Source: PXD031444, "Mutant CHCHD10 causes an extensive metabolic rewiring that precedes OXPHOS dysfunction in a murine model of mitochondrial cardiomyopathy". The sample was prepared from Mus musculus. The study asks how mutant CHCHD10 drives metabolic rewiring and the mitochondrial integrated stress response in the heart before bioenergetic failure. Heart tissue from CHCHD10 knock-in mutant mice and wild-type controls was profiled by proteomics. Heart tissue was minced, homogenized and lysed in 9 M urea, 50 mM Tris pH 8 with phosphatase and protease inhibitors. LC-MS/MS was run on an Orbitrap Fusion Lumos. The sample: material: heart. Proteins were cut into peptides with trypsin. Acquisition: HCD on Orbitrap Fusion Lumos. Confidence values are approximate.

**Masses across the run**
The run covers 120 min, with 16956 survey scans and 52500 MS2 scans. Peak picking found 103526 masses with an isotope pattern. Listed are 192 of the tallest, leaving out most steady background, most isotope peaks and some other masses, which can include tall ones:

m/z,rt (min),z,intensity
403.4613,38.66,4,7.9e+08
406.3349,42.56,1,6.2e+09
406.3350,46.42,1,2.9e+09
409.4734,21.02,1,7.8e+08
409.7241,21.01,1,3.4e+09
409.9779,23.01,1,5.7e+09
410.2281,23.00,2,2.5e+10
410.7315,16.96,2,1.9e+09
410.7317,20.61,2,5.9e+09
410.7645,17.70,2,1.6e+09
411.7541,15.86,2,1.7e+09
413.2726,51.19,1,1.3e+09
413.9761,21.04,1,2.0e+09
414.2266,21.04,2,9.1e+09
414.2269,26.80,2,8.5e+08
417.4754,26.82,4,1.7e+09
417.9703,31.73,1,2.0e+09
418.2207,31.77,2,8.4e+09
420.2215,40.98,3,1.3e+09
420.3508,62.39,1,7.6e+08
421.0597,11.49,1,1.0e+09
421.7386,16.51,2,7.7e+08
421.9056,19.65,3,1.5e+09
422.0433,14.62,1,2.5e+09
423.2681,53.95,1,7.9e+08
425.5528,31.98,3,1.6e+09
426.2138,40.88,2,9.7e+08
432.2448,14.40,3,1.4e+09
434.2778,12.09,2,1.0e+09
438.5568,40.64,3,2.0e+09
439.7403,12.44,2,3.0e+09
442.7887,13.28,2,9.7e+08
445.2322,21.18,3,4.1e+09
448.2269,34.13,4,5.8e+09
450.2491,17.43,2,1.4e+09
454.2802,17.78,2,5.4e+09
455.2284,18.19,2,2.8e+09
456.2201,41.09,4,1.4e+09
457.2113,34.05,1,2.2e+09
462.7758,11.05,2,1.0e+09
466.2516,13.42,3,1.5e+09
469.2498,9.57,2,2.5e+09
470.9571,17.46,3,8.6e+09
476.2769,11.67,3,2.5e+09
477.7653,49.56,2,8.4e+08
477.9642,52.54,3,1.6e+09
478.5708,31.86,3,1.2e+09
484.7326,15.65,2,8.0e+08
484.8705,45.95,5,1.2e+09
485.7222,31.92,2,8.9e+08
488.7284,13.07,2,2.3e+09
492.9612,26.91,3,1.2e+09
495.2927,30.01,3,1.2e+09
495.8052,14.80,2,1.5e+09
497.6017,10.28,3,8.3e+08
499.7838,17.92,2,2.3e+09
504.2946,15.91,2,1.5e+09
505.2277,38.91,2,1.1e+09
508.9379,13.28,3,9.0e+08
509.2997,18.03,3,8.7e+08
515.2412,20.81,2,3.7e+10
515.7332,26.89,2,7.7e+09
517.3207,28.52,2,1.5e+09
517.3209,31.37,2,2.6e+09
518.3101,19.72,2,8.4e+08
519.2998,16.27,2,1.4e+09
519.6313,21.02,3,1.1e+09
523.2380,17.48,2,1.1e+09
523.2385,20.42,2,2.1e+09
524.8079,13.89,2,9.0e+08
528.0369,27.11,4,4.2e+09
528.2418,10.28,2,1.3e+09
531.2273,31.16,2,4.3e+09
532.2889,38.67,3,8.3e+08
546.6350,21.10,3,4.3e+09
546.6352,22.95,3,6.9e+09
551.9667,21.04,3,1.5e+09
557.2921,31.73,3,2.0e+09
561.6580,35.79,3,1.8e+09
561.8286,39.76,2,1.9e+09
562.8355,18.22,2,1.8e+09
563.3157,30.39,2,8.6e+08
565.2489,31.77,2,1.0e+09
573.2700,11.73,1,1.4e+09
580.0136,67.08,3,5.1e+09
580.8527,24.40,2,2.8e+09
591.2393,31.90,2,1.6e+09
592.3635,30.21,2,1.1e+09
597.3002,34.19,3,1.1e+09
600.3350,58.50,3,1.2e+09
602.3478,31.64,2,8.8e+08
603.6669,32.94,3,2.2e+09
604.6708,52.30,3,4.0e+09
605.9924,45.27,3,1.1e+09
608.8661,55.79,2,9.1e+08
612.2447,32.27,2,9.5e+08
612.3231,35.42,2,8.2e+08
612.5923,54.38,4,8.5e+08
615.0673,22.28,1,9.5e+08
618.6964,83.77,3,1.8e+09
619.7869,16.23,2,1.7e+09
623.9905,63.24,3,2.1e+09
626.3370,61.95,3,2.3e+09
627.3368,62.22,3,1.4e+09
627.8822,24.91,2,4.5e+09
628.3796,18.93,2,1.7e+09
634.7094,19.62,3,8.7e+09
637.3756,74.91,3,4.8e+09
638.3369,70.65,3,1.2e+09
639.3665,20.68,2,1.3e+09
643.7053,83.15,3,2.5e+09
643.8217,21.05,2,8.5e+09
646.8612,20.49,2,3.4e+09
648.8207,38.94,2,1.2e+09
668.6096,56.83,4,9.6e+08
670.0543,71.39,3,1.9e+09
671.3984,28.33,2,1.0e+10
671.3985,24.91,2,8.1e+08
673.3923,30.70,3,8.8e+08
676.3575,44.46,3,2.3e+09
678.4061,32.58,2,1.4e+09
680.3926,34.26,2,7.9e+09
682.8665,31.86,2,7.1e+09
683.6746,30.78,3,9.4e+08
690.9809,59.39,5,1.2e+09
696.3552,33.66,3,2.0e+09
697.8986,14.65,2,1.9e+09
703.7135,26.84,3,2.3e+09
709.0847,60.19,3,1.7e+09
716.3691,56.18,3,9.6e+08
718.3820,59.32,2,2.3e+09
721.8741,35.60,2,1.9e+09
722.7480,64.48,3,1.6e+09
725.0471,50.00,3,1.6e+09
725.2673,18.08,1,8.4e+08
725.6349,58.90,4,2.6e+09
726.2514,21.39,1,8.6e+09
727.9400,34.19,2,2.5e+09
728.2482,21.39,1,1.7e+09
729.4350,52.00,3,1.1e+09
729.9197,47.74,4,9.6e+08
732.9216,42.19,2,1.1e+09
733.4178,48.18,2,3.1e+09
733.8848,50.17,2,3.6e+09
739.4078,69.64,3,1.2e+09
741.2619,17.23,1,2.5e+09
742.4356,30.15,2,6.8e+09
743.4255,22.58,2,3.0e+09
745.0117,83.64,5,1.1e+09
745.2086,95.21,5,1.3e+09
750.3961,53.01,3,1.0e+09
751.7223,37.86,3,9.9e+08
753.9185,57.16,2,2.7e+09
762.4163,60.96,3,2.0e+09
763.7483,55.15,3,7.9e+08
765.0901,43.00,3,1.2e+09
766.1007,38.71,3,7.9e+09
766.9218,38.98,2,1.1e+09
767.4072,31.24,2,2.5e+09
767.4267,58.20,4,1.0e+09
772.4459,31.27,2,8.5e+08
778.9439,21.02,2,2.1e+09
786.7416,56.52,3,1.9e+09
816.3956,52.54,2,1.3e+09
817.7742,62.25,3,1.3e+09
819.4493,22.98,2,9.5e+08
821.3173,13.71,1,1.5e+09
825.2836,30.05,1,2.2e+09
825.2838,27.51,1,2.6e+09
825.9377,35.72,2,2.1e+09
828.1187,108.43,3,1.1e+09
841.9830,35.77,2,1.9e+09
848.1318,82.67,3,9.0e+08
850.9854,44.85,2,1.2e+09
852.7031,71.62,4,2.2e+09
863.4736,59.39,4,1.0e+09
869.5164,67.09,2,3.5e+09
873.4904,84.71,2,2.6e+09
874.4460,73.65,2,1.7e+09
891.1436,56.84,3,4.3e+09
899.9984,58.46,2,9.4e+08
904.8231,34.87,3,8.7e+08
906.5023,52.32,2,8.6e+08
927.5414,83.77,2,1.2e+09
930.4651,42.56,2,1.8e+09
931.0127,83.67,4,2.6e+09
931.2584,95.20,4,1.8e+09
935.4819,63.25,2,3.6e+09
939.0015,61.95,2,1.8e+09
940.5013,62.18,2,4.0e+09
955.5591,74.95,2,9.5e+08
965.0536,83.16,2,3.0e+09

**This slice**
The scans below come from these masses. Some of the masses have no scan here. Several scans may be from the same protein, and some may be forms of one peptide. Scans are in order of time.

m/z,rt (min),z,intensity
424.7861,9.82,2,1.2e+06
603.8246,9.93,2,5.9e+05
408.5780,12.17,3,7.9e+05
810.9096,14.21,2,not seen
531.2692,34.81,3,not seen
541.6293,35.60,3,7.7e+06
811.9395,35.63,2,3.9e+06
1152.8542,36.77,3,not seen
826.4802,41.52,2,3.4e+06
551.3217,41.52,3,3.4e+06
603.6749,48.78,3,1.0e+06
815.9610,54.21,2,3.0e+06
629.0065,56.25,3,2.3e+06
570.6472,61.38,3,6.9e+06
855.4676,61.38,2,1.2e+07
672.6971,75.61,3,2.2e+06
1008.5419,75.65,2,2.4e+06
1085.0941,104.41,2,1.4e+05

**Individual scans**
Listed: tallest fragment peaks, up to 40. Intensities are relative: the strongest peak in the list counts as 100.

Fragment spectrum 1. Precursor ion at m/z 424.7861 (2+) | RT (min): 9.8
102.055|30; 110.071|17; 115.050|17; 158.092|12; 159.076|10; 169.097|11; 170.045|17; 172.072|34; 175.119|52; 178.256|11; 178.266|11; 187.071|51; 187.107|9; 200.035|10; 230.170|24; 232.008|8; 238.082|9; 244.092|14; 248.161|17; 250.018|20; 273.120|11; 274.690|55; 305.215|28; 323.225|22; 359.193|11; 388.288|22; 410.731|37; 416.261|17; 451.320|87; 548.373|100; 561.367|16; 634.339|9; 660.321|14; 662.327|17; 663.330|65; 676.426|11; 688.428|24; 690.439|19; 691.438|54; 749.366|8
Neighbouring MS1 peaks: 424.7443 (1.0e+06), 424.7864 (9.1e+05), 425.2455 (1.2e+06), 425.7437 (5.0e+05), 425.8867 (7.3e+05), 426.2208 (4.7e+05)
Top candidate: not identified

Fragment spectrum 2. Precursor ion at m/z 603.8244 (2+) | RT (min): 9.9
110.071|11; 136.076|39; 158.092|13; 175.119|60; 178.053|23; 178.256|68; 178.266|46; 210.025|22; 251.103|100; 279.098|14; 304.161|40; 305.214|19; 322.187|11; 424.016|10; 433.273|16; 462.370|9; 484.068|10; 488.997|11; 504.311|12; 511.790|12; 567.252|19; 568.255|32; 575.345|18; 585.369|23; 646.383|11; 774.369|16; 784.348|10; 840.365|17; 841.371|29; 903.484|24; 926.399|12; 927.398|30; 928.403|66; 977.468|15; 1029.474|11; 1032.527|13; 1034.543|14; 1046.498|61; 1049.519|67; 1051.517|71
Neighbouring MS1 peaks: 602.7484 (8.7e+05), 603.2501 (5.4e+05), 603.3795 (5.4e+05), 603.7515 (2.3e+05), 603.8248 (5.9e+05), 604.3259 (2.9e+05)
Top candidate: [TMTpro]-QAAAQEER, 99%
Protein: Neurosecretory protein VGF (Vgf, Q0VGU4)
Labelled peaks:
ion	m/z
y(1)-NH3	158.09
y(1)	175.12
y(2)	304.16
whole tag	305.21
b(1)	433.27
b(2)	504.31
b(3)	575.35
b(4)	646.38
y(7)	774.37
b(6)	903.48
b(7)	1032.53

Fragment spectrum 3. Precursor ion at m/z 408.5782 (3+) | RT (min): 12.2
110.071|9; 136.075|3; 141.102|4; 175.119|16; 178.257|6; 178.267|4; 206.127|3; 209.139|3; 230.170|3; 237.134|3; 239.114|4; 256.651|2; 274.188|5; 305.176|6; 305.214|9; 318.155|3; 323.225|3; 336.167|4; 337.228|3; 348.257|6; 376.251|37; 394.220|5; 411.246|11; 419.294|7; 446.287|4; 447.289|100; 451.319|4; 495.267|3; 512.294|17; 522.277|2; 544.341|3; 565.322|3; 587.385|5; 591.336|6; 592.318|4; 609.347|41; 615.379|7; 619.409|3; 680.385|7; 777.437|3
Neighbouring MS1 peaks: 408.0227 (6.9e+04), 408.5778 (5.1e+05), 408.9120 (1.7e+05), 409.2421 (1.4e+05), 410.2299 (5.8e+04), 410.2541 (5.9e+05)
Top candidate: [TMTpro]-AAPAPTHVR, 99%
Protein: Neurosecretory protein VGF (Vgf, Q0VGU4)
Labelled peaks:
ion	m/z
Imm-H	110.07
y(1)	175.12
y(3)(2+)	206.13
internal HV-CO	209.14
internal HV	237.13
internal TH	239.11
y(4)(2+)	256.65
y(2)	274.19
y(5)(2+)	305.18
whole tag	305.21
internal PTH-H2O	318.16
internal PTH	336.17
a(1)	348.26
b(1)	376.25
y(3)-NH3	394.22
y(3)	411.25
a(2)	419.29
b(2)	447.29
y(4)-NH3	495.27
y(4)	512.29
b(3)	544.34
a(4)	587.39
y(5)-H2O	591.34
y(5)-NH3	592.32
y(5)	609.35
b(4)	615.38
y(6)	680.39
y(7)	777.44

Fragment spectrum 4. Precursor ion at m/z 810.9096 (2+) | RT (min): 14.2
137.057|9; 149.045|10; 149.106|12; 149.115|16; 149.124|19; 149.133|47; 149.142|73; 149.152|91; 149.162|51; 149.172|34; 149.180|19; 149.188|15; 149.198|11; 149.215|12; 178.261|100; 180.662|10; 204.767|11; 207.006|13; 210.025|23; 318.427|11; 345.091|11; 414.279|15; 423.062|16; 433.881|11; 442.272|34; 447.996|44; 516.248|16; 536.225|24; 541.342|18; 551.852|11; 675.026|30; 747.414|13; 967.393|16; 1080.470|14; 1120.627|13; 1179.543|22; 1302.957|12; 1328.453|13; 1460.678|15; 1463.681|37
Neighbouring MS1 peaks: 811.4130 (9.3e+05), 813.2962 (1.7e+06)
Top candidate: [TMTpro]-HVLTGSADNSC[Carbamidomethyl]R, 90%
Protein: Eukaryotic translation initiation factor 3 subunit I (Eif3i, Q9QZD9)
Labelled peaks:
ion	m/z
a(1)	414.28
b(1)	442.27
y(4)	536.23
b(2)	541.34
y(9)	967.39
y(10)	1080.47
y(11)	1179.54

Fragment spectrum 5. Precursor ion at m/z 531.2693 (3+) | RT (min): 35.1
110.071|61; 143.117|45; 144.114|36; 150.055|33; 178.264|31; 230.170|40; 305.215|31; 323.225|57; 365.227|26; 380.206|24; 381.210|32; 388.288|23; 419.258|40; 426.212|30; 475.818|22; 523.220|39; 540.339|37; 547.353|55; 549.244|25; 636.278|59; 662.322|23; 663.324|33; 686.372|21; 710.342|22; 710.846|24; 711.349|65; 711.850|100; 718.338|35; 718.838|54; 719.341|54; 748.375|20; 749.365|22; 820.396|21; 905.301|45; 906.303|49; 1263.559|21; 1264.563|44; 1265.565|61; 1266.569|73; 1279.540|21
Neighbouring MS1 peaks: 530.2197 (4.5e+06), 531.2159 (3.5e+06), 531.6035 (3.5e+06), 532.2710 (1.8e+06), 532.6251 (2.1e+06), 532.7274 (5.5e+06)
Top candidate: unidentified

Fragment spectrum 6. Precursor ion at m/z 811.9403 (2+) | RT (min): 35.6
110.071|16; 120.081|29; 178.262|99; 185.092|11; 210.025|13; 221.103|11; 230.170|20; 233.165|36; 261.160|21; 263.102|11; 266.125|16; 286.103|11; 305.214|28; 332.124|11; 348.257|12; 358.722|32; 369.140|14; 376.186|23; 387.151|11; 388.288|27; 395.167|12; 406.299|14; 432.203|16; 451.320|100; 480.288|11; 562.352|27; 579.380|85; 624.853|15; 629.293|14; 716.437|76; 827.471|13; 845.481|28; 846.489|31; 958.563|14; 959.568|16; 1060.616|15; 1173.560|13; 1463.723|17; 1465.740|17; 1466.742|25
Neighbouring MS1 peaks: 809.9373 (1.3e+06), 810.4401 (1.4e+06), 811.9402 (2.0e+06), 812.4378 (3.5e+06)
Top candidate: LFDSTTLEHQK[TMTpro], 99%
Protein: Eukaryotic translation initiation factor 3 subunit I (Eif3i, Q9QZD9)
Labelled peaks:
ion	m/z
Imm-H	110.07
Imm-F	120.08
a(2)	233.17
b(2)	261.16
internal FD	263.10
internal HQ	266.13
whole tag	305.21
b(3)	376.19
internal EHQ	395.17
y(1)	451.32
y(2)-NH3	562.35
y(2)	579.38
y(3)	716.44
y(4)-H2O	827.47
y(4)	845.48
y(5)	958.56
y(5) iso1	959.57

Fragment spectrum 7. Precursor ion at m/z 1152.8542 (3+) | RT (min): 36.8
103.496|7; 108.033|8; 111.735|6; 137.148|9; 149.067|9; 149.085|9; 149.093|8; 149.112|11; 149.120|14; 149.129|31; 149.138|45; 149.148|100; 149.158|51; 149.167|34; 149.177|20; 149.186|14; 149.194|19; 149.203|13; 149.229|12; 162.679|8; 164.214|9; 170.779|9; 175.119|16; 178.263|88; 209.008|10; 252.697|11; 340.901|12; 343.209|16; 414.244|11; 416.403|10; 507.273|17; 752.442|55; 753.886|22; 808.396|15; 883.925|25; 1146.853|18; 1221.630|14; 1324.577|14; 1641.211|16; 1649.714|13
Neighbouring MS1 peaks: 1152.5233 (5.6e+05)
Top candidate: [TMTpro]-SDSVDTEDSGYGGDMEERPEQDAAPVAPAR isolated at M+1, 90%
Protein: Actin-binding Rho-activating protein (Abra, Q8BUZ1)
Labelled peaks:
ion	m/z
y(1)	175.12
y(3)	343.21
y(4)	414.24
b(2)	507.27
y(8)	752.44
y(14)(2+)	753.89
b(5)	808.40
y(16)(2+)	883.93
parent-NH3(3+)	1146.85
y(12)	1221.63
y(25)(2+)	1324.58
b(29)(2+)	1641.21

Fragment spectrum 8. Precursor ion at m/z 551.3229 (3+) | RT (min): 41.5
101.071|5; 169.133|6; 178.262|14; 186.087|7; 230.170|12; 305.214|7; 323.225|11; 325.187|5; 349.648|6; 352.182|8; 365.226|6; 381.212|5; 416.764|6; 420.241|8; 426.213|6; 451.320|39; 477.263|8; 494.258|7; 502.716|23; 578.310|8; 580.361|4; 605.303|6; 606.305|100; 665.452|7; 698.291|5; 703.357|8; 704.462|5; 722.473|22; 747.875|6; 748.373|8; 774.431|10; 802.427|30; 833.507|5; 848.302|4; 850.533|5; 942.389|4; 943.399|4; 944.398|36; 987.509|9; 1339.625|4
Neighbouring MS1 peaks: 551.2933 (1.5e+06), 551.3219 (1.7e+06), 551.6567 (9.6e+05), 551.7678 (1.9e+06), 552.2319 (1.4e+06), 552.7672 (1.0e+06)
Top candidate: [TMTpro]-DGEPVQGLTK[TMTpro], 99%
Protein: Alpha-mannosidase 2C1 (Man2c1, Q91W89)
Labelled peaks:
ion	m/z
Imm-Q	101.07
internal QG	186.09
whole tag	305.21
internal PVQ	325.19
y(5)-H2O(2+)	416.76
b(1)	420.24
y(1)	451.32
b(2)	477.26
a(3)	578.31
b(3)	606.31
y(3)	665.45
b(4)	703.36
y(4)-H2O	704.46
y(4)	722.47
a(5)	774.43
b(5)	802.43
y(5)-NH3	833.51
y(5)	850.53
b(7)	987.51

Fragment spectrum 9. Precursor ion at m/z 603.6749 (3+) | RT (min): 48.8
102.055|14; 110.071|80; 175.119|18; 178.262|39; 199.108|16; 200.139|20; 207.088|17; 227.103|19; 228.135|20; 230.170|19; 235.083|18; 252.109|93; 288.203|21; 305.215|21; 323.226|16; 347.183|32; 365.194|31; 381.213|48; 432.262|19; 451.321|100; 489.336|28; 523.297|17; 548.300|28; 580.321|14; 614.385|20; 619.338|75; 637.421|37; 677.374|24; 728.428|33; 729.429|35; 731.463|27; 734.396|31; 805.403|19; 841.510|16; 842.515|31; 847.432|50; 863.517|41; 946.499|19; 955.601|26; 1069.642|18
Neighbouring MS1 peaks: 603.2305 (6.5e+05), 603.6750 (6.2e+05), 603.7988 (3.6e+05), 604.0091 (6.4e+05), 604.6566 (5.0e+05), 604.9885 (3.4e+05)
Top candidate: [TMTpro]-NEAPMVPESVK[TMTpro], 99%
Protein: Microtubule-associated protein 6 (Map6, Q7TSJ2)
Labelled peaks:
ion	m/z
Imm-E	102.06
whole tag	305.22
y(5)(2+)	432.26
y(1)	451.32
b(2)	548.30
b(3)	619.34
y(3)	637.42
b(5)	847.43
y(5)	863.52
b(6)	946.50

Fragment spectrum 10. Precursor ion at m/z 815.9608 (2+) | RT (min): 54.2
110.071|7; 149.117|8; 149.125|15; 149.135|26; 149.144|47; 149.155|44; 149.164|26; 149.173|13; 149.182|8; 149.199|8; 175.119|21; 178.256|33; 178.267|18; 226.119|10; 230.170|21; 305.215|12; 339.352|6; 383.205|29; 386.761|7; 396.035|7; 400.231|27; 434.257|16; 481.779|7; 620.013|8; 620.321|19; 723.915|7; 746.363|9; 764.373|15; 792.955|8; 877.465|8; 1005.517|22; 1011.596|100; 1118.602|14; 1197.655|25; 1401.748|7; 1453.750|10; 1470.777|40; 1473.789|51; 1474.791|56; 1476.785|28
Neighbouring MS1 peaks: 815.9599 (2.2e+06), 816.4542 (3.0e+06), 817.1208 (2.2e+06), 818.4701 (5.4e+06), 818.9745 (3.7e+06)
Top candidate: [TMTpro]-EADGSLQLLPQR, 99%
Protein: Alanine--tRNA ligase, mitochondrial (Aars2, Q14CH7)
Labelled peaks:
ion	m/z
y(1)	175.12
whole tag	305.22
y(3)-NH3	383.21
y(3)	400.23
b(1)	434.26
b(3)	620.32
b(5)-H2O	746.36
b(5)	764.37
b(6)	877.47
b(7)	1005.52
y(9)	1011.60
b(8)	1118.60
y(11)	1197.66

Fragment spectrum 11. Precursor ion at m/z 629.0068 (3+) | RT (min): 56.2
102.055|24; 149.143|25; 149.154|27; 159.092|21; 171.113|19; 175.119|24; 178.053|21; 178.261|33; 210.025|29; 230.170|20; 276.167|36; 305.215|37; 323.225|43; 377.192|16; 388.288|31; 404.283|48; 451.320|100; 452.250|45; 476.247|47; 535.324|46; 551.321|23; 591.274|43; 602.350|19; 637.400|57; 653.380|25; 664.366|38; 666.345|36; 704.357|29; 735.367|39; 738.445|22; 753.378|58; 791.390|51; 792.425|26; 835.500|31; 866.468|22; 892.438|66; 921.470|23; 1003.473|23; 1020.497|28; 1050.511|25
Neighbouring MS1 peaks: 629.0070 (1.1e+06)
Top candidate: [TMTpro]-VMEQEEPTWK[TMTpro], 99%
Protein: Actin-binding Rho-activating protein (Abra, Q8BUZ1)
Labelled peaks:
ion	m/z
Imm-E	102.06
Imm-W	159.09
whole tag	305.22
b(1)	404.28
y(1)	451.32
b(2)	535.32
y(2)	637.40
b(3)	664.37
y(3)	738.45
b(4)	792.43
y(4)	835.50
b(5)	921.47
b(6)	1050.51
Likely co-fragmented peptide: [TMTpro]-M[Oxidation]VDSLQTSLDAETR (3+, m/z 629.32): y(1) 175.12, y(2) 276.17, y(4) 476.25, b(2) 551.32, y(5) 591.27, b(3) 666.35, y(6) 704.36, b(4) 753.38, y(7) 791.39, b(5) 866.47, y(8) 892.44, y(9) 1020.50

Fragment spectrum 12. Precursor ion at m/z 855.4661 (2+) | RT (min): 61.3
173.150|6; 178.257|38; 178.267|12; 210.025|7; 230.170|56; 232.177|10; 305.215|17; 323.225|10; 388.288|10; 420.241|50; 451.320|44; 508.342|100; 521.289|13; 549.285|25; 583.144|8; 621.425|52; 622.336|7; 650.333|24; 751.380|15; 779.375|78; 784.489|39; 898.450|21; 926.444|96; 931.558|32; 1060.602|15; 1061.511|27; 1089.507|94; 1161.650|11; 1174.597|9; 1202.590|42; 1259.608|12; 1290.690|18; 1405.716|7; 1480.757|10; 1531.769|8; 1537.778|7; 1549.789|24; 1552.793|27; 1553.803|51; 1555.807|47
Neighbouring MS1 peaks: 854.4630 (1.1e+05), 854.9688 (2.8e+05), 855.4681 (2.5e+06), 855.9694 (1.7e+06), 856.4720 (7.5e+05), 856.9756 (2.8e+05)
Top candidate: [TMTpro]-DETEFYLGK[TMTpro], 99%
Protein: Large ribosomal subunit protein eL33 (Rpl35a, O55142)
Labelled peaks:
ion	m/z
whole tag	305.22
b(1)	420.24
y(1)	451.32
y(2)	508.34
a(2)	521.29
b(2)	549.29
y(3)	621.43
a(3)	622.34
b(3)	650.33
a(4)	751.38
b(4)	779.38
y(4)	784.49
a(5)	898.45
b(5)	926.44
y(5)	931.56
y(6)	1060.60
a(6)	1061.51
b(6)	1089.51
y(7)	1161.65
a(7)	1174.60
b(7)	1202.59
b(8)	1259.61
y(8)	1290.69

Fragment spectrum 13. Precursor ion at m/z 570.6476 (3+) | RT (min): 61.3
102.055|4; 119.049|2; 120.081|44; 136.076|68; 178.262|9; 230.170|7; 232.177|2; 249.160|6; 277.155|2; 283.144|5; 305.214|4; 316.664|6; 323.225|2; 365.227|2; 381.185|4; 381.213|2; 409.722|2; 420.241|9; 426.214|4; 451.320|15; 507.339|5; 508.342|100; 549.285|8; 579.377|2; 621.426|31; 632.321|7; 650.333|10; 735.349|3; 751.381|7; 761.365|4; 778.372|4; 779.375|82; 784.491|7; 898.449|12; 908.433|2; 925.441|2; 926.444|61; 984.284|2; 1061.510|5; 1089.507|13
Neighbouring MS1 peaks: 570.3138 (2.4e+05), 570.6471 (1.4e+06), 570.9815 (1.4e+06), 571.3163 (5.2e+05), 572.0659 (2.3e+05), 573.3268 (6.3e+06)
Same neutral mass as scan 12, in a different charge state and at about the same time. Recurring here: that scan's b(3), b(4), b(5), b(6), y(1), y(2), y(3) and y(4).
Top candidate: [TMTpro]-DETEFYLGK[TMTpro], 99%
Protein: Large ribosomal subunit protein eL33 (Rpl35a, O55142)
Labelled peaks:
ion	m/z
Imm-E	102.06
Imm-F	120.08
Imm-Y	136.08
internal YL-CO	249.16
internal YL	277.16
whole tag	305.21
b(1)	420.24
y(1)	451.32
y(2)	508.34
b(2)	549.29
y(3)	621.43
b(3)-H2O	632.32
b(3)	650.33
a(4)	751.38
b(4)-H2O	761.37
b(4)	779.38
y(4)	784.49
a(5)	898.45
b(5)-H2O	908.43
b(5)	926.44
a(6)	1061.51
b(6)	1089.51

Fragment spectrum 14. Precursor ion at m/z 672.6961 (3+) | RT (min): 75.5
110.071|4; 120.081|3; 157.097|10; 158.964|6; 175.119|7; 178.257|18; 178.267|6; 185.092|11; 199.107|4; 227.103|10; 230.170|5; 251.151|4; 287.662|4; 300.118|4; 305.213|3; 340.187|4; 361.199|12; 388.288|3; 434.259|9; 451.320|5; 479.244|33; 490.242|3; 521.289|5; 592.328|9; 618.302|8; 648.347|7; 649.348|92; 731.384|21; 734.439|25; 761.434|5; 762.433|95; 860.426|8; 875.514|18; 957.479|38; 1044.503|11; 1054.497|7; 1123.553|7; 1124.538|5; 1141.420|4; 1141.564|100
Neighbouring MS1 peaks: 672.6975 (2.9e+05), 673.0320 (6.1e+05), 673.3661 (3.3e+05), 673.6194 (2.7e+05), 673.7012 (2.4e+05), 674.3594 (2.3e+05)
Top candidate: [TMTpro]-ESAGLIPSPELQEWR, 99%
Protein: 55 kDa erythrocyte membrane protein (Mpp1, P70290)
Labelled peaks:
ion	m/z
internal PS-CO	157.10
y(1)	175.12
internal PS	185.09
internal PE-CO	199.11
internal PE	227.10
whole tag	305.21
internal PEL	340.19
y(2)	361.20
b(1)	434.26
y(7)(2+)	479.24
y(3)	490.24
b(2)	521.29
b(3)	592.33
y(4)	618.30
b(4)	649.35
y(5)	731.38
a(5)	734.44
b(5)	762.43
y(6)	860.43
b(6)	875.51
y(7)	957.48
y(8)	1044.50
y(9)-H2O	1123.55
y(9)-NH3	1124.54
y(9)	1141.56

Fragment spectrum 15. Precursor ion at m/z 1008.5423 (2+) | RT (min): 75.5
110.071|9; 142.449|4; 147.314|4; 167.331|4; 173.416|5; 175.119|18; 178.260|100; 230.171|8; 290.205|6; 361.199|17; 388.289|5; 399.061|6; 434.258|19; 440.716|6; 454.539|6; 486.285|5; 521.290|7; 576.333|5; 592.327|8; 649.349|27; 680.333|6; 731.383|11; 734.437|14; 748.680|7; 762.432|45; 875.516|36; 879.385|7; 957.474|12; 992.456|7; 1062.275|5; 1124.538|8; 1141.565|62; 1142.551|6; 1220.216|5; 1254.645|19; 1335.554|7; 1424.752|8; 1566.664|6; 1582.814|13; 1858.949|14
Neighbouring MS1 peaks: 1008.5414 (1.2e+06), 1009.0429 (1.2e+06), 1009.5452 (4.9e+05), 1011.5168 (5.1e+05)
The same neutral mass as scan 14, in a different charge state and at about the same time. Shared peaks include that scan's b(4), b(5), b(6), y(1), y(2), y(5), y(7) and y(9).
Top candidate: [TMTpro]-ESAGLIPSPELQEWR, 99%
Protein: 55 kDa erythrocyte membrane protein (Mpp1, P70290)
Labelled peaks:
ion	m/z
y(1)	175.12
y(2)	361.20
b(1)	434.26
b(2)	521.29
b(3)	592.33
b(4)	649.35
y(5)	731.38
a(5)	734.44
b(5)	762.43
b(6)	875.52
y(7)	957.47
y(9)-NH3	1124.54
y(9)	1141.57
y(10)	1254.65
y(12)	1424.75
y(14)	1582.81

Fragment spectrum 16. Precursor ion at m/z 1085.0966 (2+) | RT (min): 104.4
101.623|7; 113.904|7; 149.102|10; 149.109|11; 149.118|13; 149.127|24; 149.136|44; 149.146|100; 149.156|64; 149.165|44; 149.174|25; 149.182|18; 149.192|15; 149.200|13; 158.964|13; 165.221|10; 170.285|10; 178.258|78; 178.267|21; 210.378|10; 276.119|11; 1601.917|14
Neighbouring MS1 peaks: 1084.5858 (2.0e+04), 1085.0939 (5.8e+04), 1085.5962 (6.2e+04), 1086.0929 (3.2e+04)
Top candidate: none found

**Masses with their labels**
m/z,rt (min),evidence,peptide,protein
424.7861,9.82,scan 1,no label,-
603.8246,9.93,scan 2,[TMTpro]-QAAAQEER,Vgf
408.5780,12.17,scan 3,[TMTpro]-AAPAPTHVR,Vgf
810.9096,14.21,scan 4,[TMTpro]-HVLTGSADNSC[Carbamidomethyl]R,Eif3i
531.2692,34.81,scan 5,no label,-
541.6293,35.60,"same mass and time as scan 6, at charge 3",LFDSTTLEHQK[TMTpro],Eif3i
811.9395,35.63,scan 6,LFDSTTLEHQK[TMTpro],Eif3i
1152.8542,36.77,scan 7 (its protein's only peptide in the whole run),[TMTpro]-SDSVDTEDSGYGGDMEERPEQDAAPVAPAR isolated at M+1,Abra (rests on one peptide)
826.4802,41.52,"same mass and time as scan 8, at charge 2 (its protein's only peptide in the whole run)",[TMTpro]-DGEPVQGLTK[TMTpro],Man2c1 (rests on one peptide)
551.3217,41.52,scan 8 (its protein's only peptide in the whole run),[TMTpro]-DGEPVQGLTK[TMTpro],Man2c1 (rests on one peptide)
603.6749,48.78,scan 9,[TMTpro]-NEAPMVPESVK[TMTpro],Map6
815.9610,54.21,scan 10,[TMTpro]-EADGSLQLLPQR,Aars2
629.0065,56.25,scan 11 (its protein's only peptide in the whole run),[TMTpro]-VMEQEEPTWK[TMTpro],Abra (rests on one peptide)
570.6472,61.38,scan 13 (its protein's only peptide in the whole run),[TMTpro]-DETEFYLGK[TMTpro],Rpl35a (rests on one peptide)
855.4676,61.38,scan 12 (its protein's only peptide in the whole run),[TMTpro]-DETEFYLGK[TMTpro],Rpl35a (rests on one peptide)
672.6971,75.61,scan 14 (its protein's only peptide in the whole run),[TMTpro]-ESAGLIPSPELQEWR,Mpp1 (rests on one peptide)
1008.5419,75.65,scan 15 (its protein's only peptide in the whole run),[TMTpro]-ESAGLIPSPELQEWR,Mpp1 (rests on one peptide)
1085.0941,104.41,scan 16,no label,-

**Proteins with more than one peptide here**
- Scans 2 and 3: 2 peptides of Neurosecretory protein VGF (Vgf, Q0VGU4). These scans cover residues 319-326 and 500-508 of its 617 residues.
- Scans 4 and 6: 2 peptides of Eukaryotic translation initiation factor 3 subunit I (Eif3i, Q9QZD9). These scans cover residues 66-77 and 214-224 of its 325 residues.
- Scans 7 and 11: 2 peptides of Actin-binding Rho-activating protein (Abra, Q8BUZ1). These scans cover residues 170-209 of its 375 residues.